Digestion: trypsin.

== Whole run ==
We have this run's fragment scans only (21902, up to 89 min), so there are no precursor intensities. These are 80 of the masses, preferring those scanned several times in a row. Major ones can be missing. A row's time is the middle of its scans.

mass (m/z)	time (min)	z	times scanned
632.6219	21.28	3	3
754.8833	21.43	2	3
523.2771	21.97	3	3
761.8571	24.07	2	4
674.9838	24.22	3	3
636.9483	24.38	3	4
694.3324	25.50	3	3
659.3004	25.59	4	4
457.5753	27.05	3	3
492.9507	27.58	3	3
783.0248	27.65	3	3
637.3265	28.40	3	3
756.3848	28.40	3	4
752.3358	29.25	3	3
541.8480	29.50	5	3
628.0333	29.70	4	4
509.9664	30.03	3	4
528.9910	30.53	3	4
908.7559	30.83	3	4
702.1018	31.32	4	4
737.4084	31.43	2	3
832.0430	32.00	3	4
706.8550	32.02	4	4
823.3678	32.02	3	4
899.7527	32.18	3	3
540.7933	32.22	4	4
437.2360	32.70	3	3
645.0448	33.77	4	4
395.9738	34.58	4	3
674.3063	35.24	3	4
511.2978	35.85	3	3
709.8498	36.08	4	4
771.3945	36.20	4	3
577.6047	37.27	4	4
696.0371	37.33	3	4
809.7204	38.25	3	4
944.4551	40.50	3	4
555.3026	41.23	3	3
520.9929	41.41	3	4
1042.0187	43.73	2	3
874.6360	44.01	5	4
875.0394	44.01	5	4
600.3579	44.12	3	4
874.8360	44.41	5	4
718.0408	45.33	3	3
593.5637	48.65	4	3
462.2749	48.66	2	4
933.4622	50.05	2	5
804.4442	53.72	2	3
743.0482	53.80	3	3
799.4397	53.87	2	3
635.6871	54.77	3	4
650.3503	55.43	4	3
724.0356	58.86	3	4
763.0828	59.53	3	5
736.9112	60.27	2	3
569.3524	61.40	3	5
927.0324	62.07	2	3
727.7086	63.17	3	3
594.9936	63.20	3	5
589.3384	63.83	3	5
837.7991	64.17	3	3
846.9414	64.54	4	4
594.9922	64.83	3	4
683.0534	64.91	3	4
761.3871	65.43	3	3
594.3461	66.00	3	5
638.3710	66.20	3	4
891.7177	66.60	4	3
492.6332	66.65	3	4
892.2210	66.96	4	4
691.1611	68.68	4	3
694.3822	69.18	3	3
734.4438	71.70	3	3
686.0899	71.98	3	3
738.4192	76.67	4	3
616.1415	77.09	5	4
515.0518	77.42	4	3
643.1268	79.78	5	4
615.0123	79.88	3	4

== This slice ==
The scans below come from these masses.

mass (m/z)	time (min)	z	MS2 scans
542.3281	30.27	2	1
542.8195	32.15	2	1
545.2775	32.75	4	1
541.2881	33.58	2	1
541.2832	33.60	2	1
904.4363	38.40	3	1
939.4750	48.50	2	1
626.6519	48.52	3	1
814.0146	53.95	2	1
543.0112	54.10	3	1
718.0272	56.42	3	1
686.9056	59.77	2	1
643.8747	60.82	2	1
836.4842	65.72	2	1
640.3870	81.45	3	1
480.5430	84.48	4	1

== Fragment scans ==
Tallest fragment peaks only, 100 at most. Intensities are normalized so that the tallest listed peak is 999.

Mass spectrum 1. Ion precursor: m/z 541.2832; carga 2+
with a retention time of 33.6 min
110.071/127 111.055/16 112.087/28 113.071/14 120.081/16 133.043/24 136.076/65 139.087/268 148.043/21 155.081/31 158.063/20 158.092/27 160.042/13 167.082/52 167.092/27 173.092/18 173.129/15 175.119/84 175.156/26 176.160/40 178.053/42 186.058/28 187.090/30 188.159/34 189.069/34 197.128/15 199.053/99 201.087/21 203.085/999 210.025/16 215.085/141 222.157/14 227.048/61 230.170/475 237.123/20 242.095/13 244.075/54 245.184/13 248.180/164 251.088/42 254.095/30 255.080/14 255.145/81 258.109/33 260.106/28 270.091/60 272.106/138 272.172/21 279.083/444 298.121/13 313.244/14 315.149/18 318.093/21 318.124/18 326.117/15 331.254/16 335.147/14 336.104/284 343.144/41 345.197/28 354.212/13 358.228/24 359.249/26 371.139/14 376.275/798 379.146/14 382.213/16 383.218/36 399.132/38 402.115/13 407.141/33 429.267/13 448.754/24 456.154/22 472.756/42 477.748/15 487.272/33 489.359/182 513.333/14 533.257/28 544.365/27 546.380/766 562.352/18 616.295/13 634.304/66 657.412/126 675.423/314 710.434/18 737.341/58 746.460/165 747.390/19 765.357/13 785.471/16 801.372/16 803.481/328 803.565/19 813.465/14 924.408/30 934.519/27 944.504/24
Peak labels: 376.275: y1; 489.359: y2; 546.380: y3; 675.423: y4; 746.460: y5; 803.481: y6; 934.519: y7; 279.083: b2; 336.104: b3; 407.141: b4; 359.249: y1-NH3; 657.412: y4-H2O; 785.471: y6-H2O; 215.085: b2-CH4SO; 272.106: b3-CH4SO; 318.093: b3-H2O; 343.144: b4-CH4SO; 251.088: a2; 379.146: a4; 173.092: int AE-CO; 189.069: int MG; 201.087: int AE; 258.109: int GAE; 260.106: int MGA; 230.170: whole tag
First choice: M(ox)MGAEGLK(tmt) (95%)

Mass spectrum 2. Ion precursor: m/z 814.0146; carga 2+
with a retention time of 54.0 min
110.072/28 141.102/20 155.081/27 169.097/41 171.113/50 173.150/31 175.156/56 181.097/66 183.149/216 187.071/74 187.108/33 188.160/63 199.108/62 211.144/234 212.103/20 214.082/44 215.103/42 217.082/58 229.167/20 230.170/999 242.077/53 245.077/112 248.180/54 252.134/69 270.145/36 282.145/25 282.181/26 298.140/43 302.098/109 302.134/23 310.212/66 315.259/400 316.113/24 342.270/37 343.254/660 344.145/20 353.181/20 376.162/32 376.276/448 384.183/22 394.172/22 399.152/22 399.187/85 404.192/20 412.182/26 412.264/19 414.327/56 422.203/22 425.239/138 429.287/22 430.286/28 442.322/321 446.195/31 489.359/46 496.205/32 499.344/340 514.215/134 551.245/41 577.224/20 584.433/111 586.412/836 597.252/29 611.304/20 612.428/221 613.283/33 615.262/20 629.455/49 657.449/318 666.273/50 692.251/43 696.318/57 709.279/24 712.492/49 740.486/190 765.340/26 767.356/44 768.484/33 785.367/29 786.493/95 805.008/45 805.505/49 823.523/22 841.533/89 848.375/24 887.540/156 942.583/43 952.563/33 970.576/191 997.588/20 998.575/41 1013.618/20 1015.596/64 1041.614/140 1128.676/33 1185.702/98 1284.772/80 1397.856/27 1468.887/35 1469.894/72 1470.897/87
Peak labels: 376.276: y1; 489.359: y2; 586.412: y3; 657.449: y4; 786.493: y5; 887.540: y6; 1015.596: y7; 1128.676: y8; 1185.702: y9; 1284.772: y10; 343.254: b1; 442.322: b2; 499.344: b3; 612.428: b4; 740.486: b5; 841.533: b6; 970.576: b7; 1041.614: b8; 768.484: y5-H2O; 997.588: y7-H2O; 998.575: y7-NH3; 823.523: b6-H2O; 952.563: b7-H2O; 315.259: a1; 414.327: a2; 584.433: a4; 712.492: a5; 942.583: a7; 1013.618: a8; 805.008: parent-H2O++; 805.505: parent-NH3++; 141.102: int AP-CO; 169.097: int AP; 171.113: int GL; 183.149: int PL-CO; 211.144: int PL; 282.181: int APL; 298.140: int EAP; 302.134: int TEA; 399.187: int TEAP; 230.170: whole tag
First choice: (tmt)-IVGLQTEAPLK(tmt) (99%)

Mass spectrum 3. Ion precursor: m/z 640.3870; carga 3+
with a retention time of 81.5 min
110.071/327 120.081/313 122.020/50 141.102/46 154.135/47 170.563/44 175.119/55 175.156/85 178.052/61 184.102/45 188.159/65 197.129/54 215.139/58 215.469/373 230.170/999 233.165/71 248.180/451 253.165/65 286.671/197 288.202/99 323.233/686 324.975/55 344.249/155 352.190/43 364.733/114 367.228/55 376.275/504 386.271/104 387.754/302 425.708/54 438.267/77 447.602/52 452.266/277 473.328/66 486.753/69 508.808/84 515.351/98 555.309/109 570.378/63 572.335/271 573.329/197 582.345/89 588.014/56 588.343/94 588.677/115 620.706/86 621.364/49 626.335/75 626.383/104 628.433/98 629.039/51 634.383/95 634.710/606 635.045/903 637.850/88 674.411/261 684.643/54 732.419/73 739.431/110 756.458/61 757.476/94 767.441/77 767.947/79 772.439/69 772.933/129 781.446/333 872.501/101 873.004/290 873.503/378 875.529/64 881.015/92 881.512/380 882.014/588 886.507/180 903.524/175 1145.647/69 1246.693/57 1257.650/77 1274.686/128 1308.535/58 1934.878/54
Peak labels: 376.275: y1; 323.233: y3++; 387.754: y4++; 582.345: y7++; 674.411: y9++; 767.441: y11++; 386.271: b1; 572.335: b3; 286.671: b3++; 756.458: b5; 903.524: b6; 452.266: b6++; 508.808: b7++; 1145.647: b8; 573.329: b8++; 1274.686: b9; 637.850: b9++; 772.439: b11++; 515.351: y2-NH3; 628.433: y3-NH3; 757.476: y4-NH3; 555.309: b3-NH3; 739.431: b5-NH3; 875.529: a6; 1246.693: a9; 634.383: parent-H2O+++; 634.710: parent-NH3+++; 120.081: imm. F; 230.170: whole tag; 635.045: parent-NH3+++ M+1; 767.947: y11++ M+1
First choice: (tmt)-RADAIFIEELRK(tmt) (99%)

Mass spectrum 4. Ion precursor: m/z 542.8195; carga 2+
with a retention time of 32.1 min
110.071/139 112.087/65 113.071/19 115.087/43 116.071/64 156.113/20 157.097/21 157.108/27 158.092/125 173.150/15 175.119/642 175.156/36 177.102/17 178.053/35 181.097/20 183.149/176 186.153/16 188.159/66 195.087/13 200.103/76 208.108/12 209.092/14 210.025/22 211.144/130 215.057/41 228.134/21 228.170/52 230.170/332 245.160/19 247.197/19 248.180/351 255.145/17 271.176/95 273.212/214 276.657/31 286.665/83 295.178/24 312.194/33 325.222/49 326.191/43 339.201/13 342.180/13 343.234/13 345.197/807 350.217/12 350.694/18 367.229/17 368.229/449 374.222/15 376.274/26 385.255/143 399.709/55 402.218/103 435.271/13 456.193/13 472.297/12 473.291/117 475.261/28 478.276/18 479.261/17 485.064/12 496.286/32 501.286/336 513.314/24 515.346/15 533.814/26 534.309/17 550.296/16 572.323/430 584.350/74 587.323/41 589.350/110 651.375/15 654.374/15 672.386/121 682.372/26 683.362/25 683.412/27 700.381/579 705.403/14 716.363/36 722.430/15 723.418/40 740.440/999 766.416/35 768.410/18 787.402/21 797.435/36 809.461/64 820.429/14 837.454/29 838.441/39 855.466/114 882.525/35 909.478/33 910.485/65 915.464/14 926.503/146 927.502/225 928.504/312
Peak labels: 175.119: y1; 385.255: y3; 513.314: y4; 584.350: y5; 683.412: y6; 740.440: y7; 345.197: b1; 402.218: b2; 501.286: b3; 572.323: b4; 700.381: b5; 797.435: b6; 157.108: y1-H2O; 158.092: y1-NH3; 271.176: y2-NH3; 368.229: y3-NH3; 496.286: y4-NH3; 723.418: y7-NH3; 682.372: b5-H2O; 683.362: b5-NH3; 374.222: a2; 473.291: a3; 672.386: a5; 533.814: parent-H2O++; 534.309: parent-NH3++; 157.097: int GV; 183.149: int PL-CO; 200.103: int AQ; 211.144: int PL; 228.134: int GVA; 339.201: int QPL; 112.087: imm. R-NH3; 230.170: whole tag
First choice: (tmt)-N(deam)GVAQPLR (99%)

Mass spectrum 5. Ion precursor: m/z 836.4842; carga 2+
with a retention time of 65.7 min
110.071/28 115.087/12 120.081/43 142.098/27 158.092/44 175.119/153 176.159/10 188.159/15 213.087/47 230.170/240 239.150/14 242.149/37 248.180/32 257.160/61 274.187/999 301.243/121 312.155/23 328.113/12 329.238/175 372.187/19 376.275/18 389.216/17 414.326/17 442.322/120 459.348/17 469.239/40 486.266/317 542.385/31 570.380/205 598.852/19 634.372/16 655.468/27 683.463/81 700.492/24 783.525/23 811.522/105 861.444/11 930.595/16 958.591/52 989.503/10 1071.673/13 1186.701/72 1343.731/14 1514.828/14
Peak labels: 175.119: y1; 274.187: y2; 389.216: y3; 486.266: y4; 861.444: y7; 989.503: y8; 1343.731: y11; 329.238: b1; 442.322: b2; 570.380: b3; 683.463: b4; 811.522: b5; 958.591: b6; 1071.673: b7; 1186.701: b8; 158.092: y1-NH3; 257.160: y2-NH3; 372.187: y3-NH3; 469.239: y4-NH3; 301.243: a1; 414.326: a2; 542.385: a3; 655.468: a4; 783.525: a5; 930.595: a6; 213.087: int DP; 242.149: int LQ; 312.155: int PDV; 328.113: int DPD; 120.081: imm. F; 230.170: whole tag
First choice: (tmt)-VLQLQFIDPDVR (99%)

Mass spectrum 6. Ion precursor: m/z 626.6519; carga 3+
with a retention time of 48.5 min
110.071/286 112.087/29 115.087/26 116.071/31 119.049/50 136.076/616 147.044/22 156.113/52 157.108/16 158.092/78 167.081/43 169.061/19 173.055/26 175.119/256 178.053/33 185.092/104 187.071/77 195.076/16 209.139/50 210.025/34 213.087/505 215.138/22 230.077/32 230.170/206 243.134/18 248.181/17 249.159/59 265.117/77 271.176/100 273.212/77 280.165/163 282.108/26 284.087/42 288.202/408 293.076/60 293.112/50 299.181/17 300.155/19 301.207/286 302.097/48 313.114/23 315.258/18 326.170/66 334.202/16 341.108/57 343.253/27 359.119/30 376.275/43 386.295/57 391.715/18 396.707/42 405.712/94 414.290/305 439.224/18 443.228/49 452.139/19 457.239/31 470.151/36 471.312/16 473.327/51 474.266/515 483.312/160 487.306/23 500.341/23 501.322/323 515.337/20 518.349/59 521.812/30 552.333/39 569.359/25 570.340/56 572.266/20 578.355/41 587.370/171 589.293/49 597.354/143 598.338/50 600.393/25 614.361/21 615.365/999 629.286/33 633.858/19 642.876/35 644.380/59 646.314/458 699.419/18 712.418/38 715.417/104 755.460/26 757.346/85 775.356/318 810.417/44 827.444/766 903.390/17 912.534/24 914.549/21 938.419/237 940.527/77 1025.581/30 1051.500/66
Peak labels: 175.119: y1; 288.202: y2; 474.266: y4; 589.293: y5; 646.314: y6; 775.356: y7; 938.419: y8; 1051.500: y9; 301.207: b1; 414.290: b2; 501.322: b3; 615.365: b4; 712.418: b5; 827.444: b6; 940.527: b7; 157.108: y1-H2O; 158.092: y1-NH3; 271.176: y2-NH3; 457.239: y4-NH3; 572.266: y5-NH3; 629.286: y6-NH3; 757.346: y7-H2O; 483.312: b3-H2O; 597.354: b4-H2O; 598.338: b4-NH3; 810.417: b6-NH3; 273.212: a1; 386.295: a2; 473.327: a3; 587.370: a4; 912.534: a7; 169.061: int EG-H2O; 173.055: int GD; 185.092: int PD-CO; 187.071: int EG; 213.087: int PD; 215.138: int EL-CO; 230.077: int GDG; 243.134: int EL; 265.117: int YE-CO; 284.087: int EGD-H2O; 293.112: int YE; 300.155: int GEL; 302.097: int EGD; 326.170: int PDL; 359.119: int EGDG; 112.087: imm. R-NH3; 136.076: imm. Y; 230.170: whole tag
First choice: (tmt)-ALSNPDLYEGDGELR (99%)

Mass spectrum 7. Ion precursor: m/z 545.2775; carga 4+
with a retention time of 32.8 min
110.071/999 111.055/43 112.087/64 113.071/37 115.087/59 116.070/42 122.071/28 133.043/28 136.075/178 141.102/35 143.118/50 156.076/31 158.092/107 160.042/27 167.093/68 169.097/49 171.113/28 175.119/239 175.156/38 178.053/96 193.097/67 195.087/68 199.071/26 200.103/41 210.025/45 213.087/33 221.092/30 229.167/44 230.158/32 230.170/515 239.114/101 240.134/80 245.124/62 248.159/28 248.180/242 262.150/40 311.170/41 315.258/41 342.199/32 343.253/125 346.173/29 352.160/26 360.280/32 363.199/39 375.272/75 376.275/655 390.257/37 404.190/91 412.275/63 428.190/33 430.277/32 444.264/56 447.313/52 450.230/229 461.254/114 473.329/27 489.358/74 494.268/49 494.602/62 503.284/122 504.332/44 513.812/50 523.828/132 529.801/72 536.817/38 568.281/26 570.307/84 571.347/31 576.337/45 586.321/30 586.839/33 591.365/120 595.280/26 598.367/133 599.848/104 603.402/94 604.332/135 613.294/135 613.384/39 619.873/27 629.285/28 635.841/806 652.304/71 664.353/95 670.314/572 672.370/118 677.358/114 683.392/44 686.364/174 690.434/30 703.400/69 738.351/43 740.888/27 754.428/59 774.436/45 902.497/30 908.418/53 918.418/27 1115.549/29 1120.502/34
Peak labels: 175.119: y1; 262.150: y2; 363.199: y3; 450.230: y4; 613.294: y5; 670.314: y6; 404.190: y7++; 908.418: y8; 1120.502: y10; 738.351: y13++; 918.418: y16++; 343.253: b1; 503.284: b2; 604.332: b3; 703.400: b4; 774.436: b5; 902.497: b6; 529.801: b7++; 635.841: b9++; 686.364: b10++; 158.092: y1-NH3; 245.124: y2-NH3; 346.173: y3-NH3; 595.280: y5-H2O; 652.304: y6-H2O; 586.321: b3-H2O; 677.358: b10-H2O++; 315.258: a1; 576.337: a3; 143.118: int VA-CO; 167.093: int HG-CO; 171.113: int VA; 193.097: int GY-CO; 195.087: int HG; 200.103: int AQ; 213.087: int PD; 221.092: int GY; 239.114: int TH; 110.071: imm. H; 112.087: imm. R-NH3; 133.043: imm. C(cam); 136.075: imm. Y; 230.170: whole tag
First choice: (tmt)-LC(cam)TVAQRPDTHGYSTSR (99%)

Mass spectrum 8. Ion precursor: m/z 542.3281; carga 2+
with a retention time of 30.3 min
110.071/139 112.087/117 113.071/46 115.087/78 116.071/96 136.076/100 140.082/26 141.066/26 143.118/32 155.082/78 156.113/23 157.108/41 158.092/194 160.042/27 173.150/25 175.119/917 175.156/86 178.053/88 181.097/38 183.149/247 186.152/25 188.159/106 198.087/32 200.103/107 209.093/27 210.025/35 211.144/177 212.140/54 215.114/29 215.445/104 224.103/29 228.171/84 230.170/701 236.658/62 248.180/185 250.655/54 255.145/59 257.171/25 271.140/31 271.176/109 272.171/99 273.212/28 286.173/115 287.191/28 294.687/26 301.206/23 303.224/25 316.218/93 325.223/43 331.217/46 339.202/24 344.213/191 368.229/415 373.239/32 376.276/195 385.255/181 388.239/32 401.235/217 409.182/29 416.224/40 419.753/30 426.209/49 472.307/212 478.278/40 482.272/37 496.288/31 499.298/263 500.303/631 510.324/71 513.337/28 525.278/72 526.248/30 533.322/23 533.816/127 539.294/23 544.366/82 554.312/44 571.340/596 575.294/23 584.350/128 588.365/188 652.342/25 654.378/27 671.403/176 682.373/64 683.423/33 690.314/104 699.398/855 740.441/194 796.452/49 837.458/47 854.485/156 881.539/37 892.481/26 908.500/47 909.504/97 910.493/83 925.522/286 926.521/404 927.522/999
Relative to scan 4, this peptide measures about 0.98 Da lighter. Shared peaks include that scan's y1, y3, y5, y6 and y7. Shifted by that mass: scan 4's b1 to 344.213, b2 to 401.235, b3 to 500.303, b4 to 571.340, b5 to 699.398.
Peak labels: 175.119: y1; 385.255: y3; 584.350: y5; 683.423: y6; 740.441: y7; 344.213: b1; 401.235: b2; 500.303: b3; 571.340: b4; 699.398: b5; 796.452: b6; 157.108: y1-H2O; 158.092: y1-NH3; 271.176: y2-NH3; 368.229: y3-NH3; 496.288: y4-NH3; 554.312: b4-NH3; 682.373: b5-NH3; 316.218: a1; 373.239: a2; 472.307: a3; 671.403: a5; 533.322: parent-H2O++; 533.816: parent-NH3++; 183.149: int PL-CO; 200.103: int AQ; 211.144: int PL; 339.202: int QPL; 112.087: imm. R-NH3; 230.170: whole tag
First choice: (tmt)-NGVAQPLR (99%)

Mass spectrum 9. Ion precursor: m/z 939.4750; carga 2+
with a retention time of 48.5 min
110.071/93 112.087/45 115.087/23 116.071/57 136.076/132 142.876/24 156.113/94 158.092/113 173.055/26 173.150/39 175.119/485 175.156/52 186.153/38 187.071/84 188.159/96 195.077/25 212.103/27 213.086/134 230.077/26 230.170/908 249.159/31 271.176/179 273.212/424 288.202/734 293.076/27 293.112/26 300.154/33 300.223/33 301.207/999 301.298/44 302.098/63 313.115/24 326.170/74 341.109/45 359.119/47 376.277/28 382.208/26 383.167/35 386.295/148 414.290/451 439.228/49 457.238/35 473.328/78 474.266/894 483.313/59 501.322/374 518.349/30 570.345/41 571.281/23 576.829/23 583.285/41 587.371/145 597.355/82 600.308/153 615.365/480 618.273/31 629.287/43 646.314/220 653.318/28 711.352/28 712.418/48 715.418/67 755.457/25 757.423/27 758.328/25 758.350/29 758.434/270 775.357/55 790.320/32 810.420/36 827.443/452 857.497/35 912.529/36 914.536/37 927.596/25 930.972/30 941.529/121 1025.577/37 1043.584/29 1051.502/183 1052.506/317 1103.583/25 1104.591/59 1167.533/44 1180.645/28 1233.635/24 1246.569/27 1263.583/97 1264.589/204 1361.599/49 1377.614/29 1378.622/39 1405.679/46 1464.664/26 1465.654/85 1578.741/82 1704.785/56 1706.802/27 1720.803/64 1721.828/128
Same neutral mass as scan 6, in a different charge state and at about the same time. Recurring here: that scan's b5, b6, y1, y2, y4, y6, y7 and y9.
Peak labels: 175.119: y1; 288.202: y2; 474.266: y4; 646.314: y6; 775.357: y7; 1051.502: y9; 1263.583: y11; 1377.614: y12; 1464.664: y13; 301.207: b1; 414.290: b2; 501.322: b3; 615.365: b4; 712.418: b5; 827.443: b6; 1103.583: b8; 158.092: y1-NH3; 271.176: y2-NH3; 457.238: y4-NH3; 571.281: y5-H2O; 629.287: y6-NH3; 758.328: y7-NH3; 483.313: b3-H2O; 597.355: b4-H2O; 810.420: b6-NH3; 273.212: a1; 386.295: a2; 473.328: a3; 587.371: a4; 173.055: int GD; 187.071: int EG; 212.103: int NP; 213.086: int PD; 230.077: int GDG; 293.112: int YE; 300.154: int GEL; 302.098: int EGD; 326.170: int PDL; 359.119: int EGDG; 618.273: int PDLYE; 112.087: imm. R-NH3; 136.076: imm. Y; 230.170: whole tag; 1378.622: y12 M+1
First choice: (tmt)-ALSNPDLYEGDGELR (99%)

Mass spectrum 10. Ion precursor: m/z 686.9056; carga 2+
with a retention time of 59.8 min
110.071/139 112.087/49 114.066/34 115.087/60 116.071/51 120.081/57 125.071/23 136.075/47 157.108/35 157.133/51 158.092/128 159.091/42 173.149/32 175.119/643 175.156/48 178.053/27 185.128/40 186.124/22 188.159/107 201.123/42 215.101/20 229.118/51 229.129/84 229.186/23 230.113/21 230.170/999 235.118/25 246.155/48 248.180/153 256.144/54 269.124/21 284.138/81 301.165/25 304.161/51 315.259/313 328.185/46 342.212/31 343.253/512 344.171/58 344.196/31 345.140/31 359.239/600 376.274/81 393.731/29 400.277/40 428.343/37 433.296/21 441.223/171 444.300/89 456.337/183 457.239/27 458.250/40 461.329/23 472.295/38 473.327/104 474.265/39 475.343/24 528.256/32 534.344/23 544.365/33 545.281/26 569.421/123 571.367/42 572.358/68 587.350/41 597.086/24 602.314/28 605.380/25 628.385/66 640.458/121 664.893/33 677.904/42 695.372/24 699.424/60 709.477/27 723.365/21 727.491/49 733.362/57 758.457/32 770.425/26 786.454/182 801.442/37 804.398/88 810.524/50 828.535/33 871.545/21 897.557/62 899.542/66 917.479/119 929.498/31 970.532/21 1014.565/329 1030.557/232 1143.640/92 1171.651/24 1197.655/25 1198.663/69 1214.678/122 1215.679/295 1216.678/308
Peak labels: 175.119: y1; 246.155: y2; 359.239: y3; 474.265: y4; 587.350: y5; 801.442: y7; 929.498: y8; 1030.557: y9; 343.253: b1; 444.300: b2; 572.358: b3; 786.454: b5; 899.542: b6; 1014.565: b7; 157.108: y1-H2O; 158.092: y1-NH3; 229.129: y2-NH3; 342.212: y3-NH3; 457.239: y4-NH3; 315.259: a1; 544.365: a3; 758.457: a5; 871.545: a6; 677.904: parent-H2O++; 328.185: int DVL; 345.140: int TQD; 112.087: imm. R-NH3; 230.170: whole tag
First choice: (tmt)-LTQDVLDIAR (98%)
Likely co-fragmented peptide: (tmt)-LILASTSPWR [z=2] - 456.337: b2; 458.250: y3; 545.281: y4; 569.421: b3; 640.458: b4; 727.491: b5; 733.362: y6; 804.398: y7; 828.535: b6; 917.479: y8

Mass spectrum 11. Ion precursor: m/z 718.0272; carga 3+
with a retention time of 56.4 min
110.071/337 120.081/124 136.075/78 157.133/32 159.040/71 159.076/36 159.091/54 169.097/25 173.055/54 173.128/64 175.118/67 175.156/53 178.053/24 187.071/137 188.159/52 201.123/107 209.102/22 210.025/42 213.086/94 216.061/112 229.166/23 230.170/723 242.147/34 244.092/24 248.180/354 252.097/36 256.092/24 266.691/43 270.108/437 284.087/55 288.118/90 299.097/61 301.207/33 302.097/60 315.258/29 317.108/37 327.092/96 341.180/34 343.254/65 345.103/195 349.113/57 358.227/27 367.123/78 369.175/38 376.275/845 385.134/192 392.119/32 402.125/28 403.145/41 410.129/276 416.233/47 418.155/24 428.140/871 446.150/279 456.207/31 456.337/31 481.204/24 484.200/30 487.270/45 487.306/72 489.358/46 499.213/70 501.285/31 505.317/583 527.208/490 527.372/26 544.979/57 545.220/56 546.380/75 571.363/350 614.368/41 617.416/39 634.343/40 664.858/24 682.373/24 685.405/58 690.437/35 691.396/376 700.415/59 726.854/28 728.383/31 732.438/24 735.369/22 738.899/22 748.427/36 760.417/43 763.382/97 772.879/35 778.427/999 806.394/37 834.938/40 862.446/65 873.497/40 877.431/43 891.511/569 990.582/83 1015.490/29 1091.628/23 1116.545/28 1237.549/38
Peak labels: 175.118: y1; 806.394: y7; 877.431: y8; 301.207: b1; 501.285: b3; 614.368: b4; 685.405: b5; 110.071: imm. H; 120.081: imm. F; 230.170: whole tag
First choice: (tmt)-AEALAM(ox)GFTHAAC(cam)GPFVR picked at isotope +1 (25%)

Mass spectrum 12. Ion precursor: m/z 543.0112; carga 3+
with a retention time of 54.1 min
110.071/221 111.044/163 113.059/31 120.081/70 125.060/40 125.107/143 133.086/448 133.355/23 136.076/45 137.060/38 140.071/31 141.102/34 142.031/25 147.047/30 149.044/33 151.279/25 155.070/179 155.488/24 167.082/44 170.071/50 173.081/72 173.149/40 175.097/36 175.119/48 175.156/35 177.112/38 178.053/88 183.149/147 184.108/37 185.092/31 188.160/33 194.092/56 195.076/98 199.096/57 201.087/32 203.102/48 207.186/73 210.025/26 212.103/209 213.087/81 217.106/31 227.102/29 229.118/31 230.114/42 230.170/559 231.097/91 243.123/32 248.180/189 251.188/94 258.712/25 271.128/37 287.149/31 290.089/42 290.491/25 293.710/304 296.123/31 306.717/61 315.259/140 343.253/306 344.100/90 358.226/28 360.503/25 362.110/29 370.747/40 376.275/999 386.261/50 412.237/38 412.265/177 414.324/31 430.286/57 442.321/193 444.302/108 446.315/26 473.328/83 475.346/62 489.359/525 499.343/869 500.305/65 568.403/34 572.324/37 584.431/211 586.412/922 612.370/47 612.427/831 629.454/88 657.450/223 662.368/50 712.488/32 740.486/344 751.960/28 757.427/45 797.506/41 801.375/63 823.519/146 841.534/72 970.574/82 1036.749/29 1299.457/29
The same neutral mass as scan 2, in a different charge state and at about the same time. The peaks in common include scan 2's b4, b5, b6, b7, y1, y2, y3 and y4.
Peak labels: 376.275: y1; 489.359: y2; 586.412: y3; 293.710: y3++; 657.450: y4; 343.253: b1; 442.321: b2; 499.343: b3; 612.427: b4; 740.486: b5; 841.534: b6; 970.574: b7; 568.403: y3-H2O; 823.519: b6-H2O; 315.259: a1; 414.324: a2; 584.431: a4; 712.488: a5; 201.087: int EA; 203.102: int TE-CO; 212.103: int QT-H2O; 213.087: int TE-H2O; 230.114: int QT; 231.097: int TE; 230.170: whole tag
First choice: (tmt)-IVGLQTEAPLK(tmt) (99%)

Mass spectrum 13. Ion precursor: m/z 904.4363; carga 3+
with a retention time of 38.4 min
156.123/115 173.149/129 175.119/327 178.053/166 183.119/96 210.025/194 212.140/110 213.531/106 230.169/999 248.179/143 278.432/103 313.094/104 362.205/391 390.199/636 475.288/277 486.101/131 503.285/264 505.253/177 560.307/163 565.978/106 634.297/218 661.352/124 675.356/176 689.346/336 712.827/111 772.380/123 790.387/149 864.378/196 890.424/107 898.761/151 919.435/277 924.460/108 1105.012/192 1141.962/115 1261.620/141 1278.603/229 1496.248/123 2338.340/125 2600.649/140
Peak labels: 175.119: y1; 505.253: y4; 634.297: y5; 864.378: y7; 675.356: y10++; 1105.012: y18++; 390.199: b1; 503.285: b2; 560.307: b3; 689.346: b4; 790.387: b5; 919.435: b6; 924.460: b13++; 772.380: b5-H2O; 362.205: a1; 475.288: a2; 661.352: a4; 898.761: parent-NH3+++; 230.169: whole tag
First choice: (tmt)-C(cam)IGETEAENEAGK(tmt)TEEVC(cam)AR (99%)

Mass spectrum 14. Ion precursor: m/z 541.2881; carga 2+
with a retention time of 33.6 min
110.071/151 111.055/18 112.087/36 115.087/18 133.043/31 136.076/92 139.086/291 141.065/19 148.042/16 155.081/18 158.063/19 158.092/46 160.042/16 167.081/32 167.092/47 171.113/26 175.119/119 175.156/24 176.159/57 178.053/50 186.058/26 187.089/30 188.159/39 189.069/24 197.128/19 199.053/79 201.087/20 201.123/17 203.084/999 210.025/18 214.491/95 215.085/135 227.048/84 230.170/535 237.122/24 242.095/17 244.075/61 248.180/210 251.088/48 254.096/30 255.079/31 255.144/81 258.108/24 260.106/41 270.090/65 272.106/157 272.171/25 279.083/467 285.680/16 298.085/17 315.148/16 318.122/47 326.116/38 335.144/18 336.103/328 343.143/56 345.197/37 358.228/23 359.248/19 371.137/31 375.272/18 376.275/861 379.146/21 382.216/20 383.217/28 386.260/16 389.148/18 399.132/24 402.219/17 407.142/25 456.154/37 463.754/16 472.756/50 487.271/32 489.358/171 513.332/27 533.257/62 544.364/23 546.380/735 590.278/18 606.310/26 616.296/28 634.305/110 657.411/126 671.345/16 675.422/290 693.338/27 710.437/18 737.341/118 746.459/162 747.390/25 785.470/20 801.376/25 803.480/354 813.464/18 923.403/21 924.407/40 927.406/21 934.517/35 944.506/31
Same precursor as scan 1 and at about the same time. The peaks in common include that scan's b4, y1, y2, y3, y4, y5, y6 and y7.
Peak labels: 376.275: y1; 489.358: y2; 546.380: y3; 675.422: y4; 746.459: y5; 803.480: y6; 934.517: y7; 279.083: b2; 336.103: b3; 407.142: b4; 359.248: y1-NH3; 657.411: y4-H2O; 785.470: y6-H2O; 215.085: b2-CH4SO; 272.106: b3-CH4SO; 343.143: b4-CH4SO; 251.088: a2; 379.146: a4; 171.113: int GL; 189.069: int MG; 201.087: int AE; 258.108: int GAE; 260.106: int MGA; 389.148: int MGAE; 230.170: whole tag
First choice: M(ox)MGAEGLK(tmt) (85%); else MM(ox)GAEGLK(tmt) (5%)

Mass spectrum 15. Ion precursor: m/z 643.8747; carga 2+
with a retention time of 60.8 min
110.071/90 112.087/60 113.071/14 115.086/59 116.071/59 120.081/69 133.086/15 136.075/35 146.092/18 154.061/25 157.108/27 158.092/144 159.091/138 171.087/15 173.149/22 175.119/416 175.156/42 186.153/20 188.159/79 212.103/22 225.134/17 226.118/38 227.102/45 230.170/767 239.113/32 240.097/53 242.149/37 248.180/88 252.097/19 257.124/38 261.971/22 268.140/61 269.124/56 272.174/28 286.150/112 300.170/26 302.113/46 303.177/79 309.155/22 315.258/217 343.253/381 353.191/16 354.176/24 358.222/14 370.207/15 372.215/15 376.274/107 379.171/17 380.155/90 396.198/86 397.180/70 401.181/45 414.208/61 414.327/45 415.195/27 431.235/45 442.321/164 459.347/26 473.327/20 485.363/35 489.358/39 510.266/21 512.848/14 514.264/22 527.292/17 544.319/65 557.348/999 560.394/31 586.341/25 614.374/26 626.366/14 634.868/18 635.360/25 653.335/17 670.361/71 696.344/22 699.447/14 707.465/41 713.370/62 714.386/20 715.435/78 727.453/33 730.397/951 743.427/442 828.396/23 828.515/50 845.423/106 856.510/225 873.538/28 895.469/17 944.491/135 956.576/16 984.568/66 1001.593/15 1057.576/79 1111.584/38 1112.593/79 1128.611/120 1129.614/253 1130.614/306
Peak labels: 175.119: y1; 303.177: y2; 431.235: y3; 544.319: y4; 730.397: y5; 845.423: y6; 944.491: y7; 343.253: b1; 442.321: b2; 557.348: b3; 743.427: b4; 856.510: b5; 984.568: b6; 157.108: y1-H2O; 158.092: y1-NH3; 286.150: y2-NH3; 414.208: y3-NH3; 527.292: y4-NH3; 713.370: y5-NH3; 828.396: y6-NH3; 315.258: a1; 414.327: a2; 715.435: a4; 828.515: a5; 956.576: a6; 634.868: parent-H2O++; 635.360: parent-NH3++; 242.149: int LQ; 257.124: int QQ; 272.174: int WL-CO; 300.170: int WL; 302.113: int DW; 370.207: int LQQ; 401.181: int VDW; 415.195: int DWL; 514.264: int VDWL; 112.087: imm. R-NH3; 159.091: imm. W; 230.170: whole tag
First choice: (tmt)-LVDWLQQR (99%)

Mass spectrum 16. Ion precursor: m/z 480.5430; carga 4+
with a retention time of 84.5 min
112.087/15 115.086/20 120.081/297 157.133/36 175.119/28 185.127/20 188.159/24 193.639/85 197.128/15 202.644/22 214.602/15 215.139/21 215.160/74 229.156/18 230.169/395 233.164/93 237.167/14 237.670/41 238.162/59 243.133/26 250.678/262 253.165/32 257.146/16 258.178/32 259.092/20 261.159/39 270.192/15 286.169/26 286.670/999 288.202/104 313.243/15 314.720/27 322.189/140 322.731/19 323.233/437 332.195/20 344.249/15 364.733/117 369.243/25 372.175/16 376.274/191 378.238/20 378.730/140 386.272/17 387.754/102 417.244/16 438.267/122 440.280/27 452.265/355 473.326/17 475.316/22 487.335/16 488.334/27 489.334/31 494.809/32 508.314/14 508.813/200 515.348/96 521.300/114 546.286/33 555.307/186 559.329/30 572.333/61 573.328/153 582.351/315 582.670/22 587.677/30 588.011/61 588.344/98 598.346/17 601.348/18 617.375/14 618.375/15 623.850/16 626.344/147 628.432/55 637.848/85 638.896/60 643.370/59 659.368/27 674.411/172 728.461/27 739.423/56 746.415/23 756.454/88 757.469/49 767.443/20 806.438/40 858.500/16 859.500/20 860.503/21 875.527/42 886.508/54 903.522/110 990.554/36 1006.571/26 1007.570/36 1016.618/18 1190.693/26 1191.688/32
Same neutral mass as scan 3, in a different charge state, but 3 min later. Recurring here: that scan's b8++, b9++, y1, y3++, y4++, y7++, y9++ and y11++.
Peak labels: 376.274: y1; 323.233: y3++; 387.754: y4++; 582.351: y7++; 638.896: y8++; 674.411: y9++; 767.443: y11++; 386.272: b1; 193.639: b1++; 229.156: b2++; 572.333: b3; 286.670: b3++; 643.370: b4; 322.189: b4++; 756.454: b5; 378.730: b5++; 903.522: b6; 452.265: b6++; 573.328: b8++; 637.848: b9++; 515.348: y2-NH3; 258.178: y2-NH3++; 628.432: y3-NH3; 314.720: y3-NH3++; 757.469: y4-NH3; 440.280: b2-NH3; 555.307: b3-NH3; 626.344: b4-NH3; 739.423: b5-NH3; 728.461: a5; 875.527: a6; 157.133: int AI-CO; 185.127: int AI; 215.139: int IE-CO; 233.164: int IF-CO; 243.133: int IE; 259.092: int EE; 261.159: int IF; 270.192: int LR; 332.195: int AIF; 372.175: int IEE; 112.087: imm. R-NH3; 120.081: imm. F; 230.169: whole tag
First choice: (tmt)-RADAIFIEELRK(tmt) (99%)

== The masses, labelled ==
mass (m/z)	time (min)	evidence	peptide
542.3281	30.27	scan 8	(tmt)-NGVAQPLR
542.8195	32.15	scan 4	(tmt)-N(deam)GVAQPLR
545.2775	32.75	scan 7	(tmt)-LC(cam)TVAQRPDTHGYSTSR
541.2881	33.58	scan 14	M(ox)MGAEGLK(tmt) (site uncertain)
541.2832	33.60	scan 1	M(ox)MGAEGLK(tmt)
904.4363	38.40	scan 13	(tmt)-C(cam)IGETEAENEAGK(tmt)TEEVC(cam)AR
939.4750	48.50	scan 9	(tmt)-ALSNPDLYEGDGELR
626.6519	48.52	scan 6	(tmt)-ALSNPDLYEGDGELR
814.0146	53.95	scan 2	(tmt)-IVGLQTEAPLK(tmt)
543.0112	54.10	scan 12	(tmt)-IVGLQTEAPLK(tmt)
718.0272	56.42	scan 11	(tmt)-AEALAM(ox)GFTHAAC(cam)GPFVR picked at isotope +1 (only a guess)
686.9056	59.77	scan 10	(tmt)-LTQDVLDIAR
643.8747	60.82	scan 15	(tmt)-LVDWLQQR
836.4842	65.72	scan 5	(tmt)-VLQLQFIDPDVR
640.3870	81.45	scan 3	(tmt)-RADAIFIEELRK(tmt)
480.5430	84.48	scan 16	(tmt)-RADAIFIEELRK(tmt)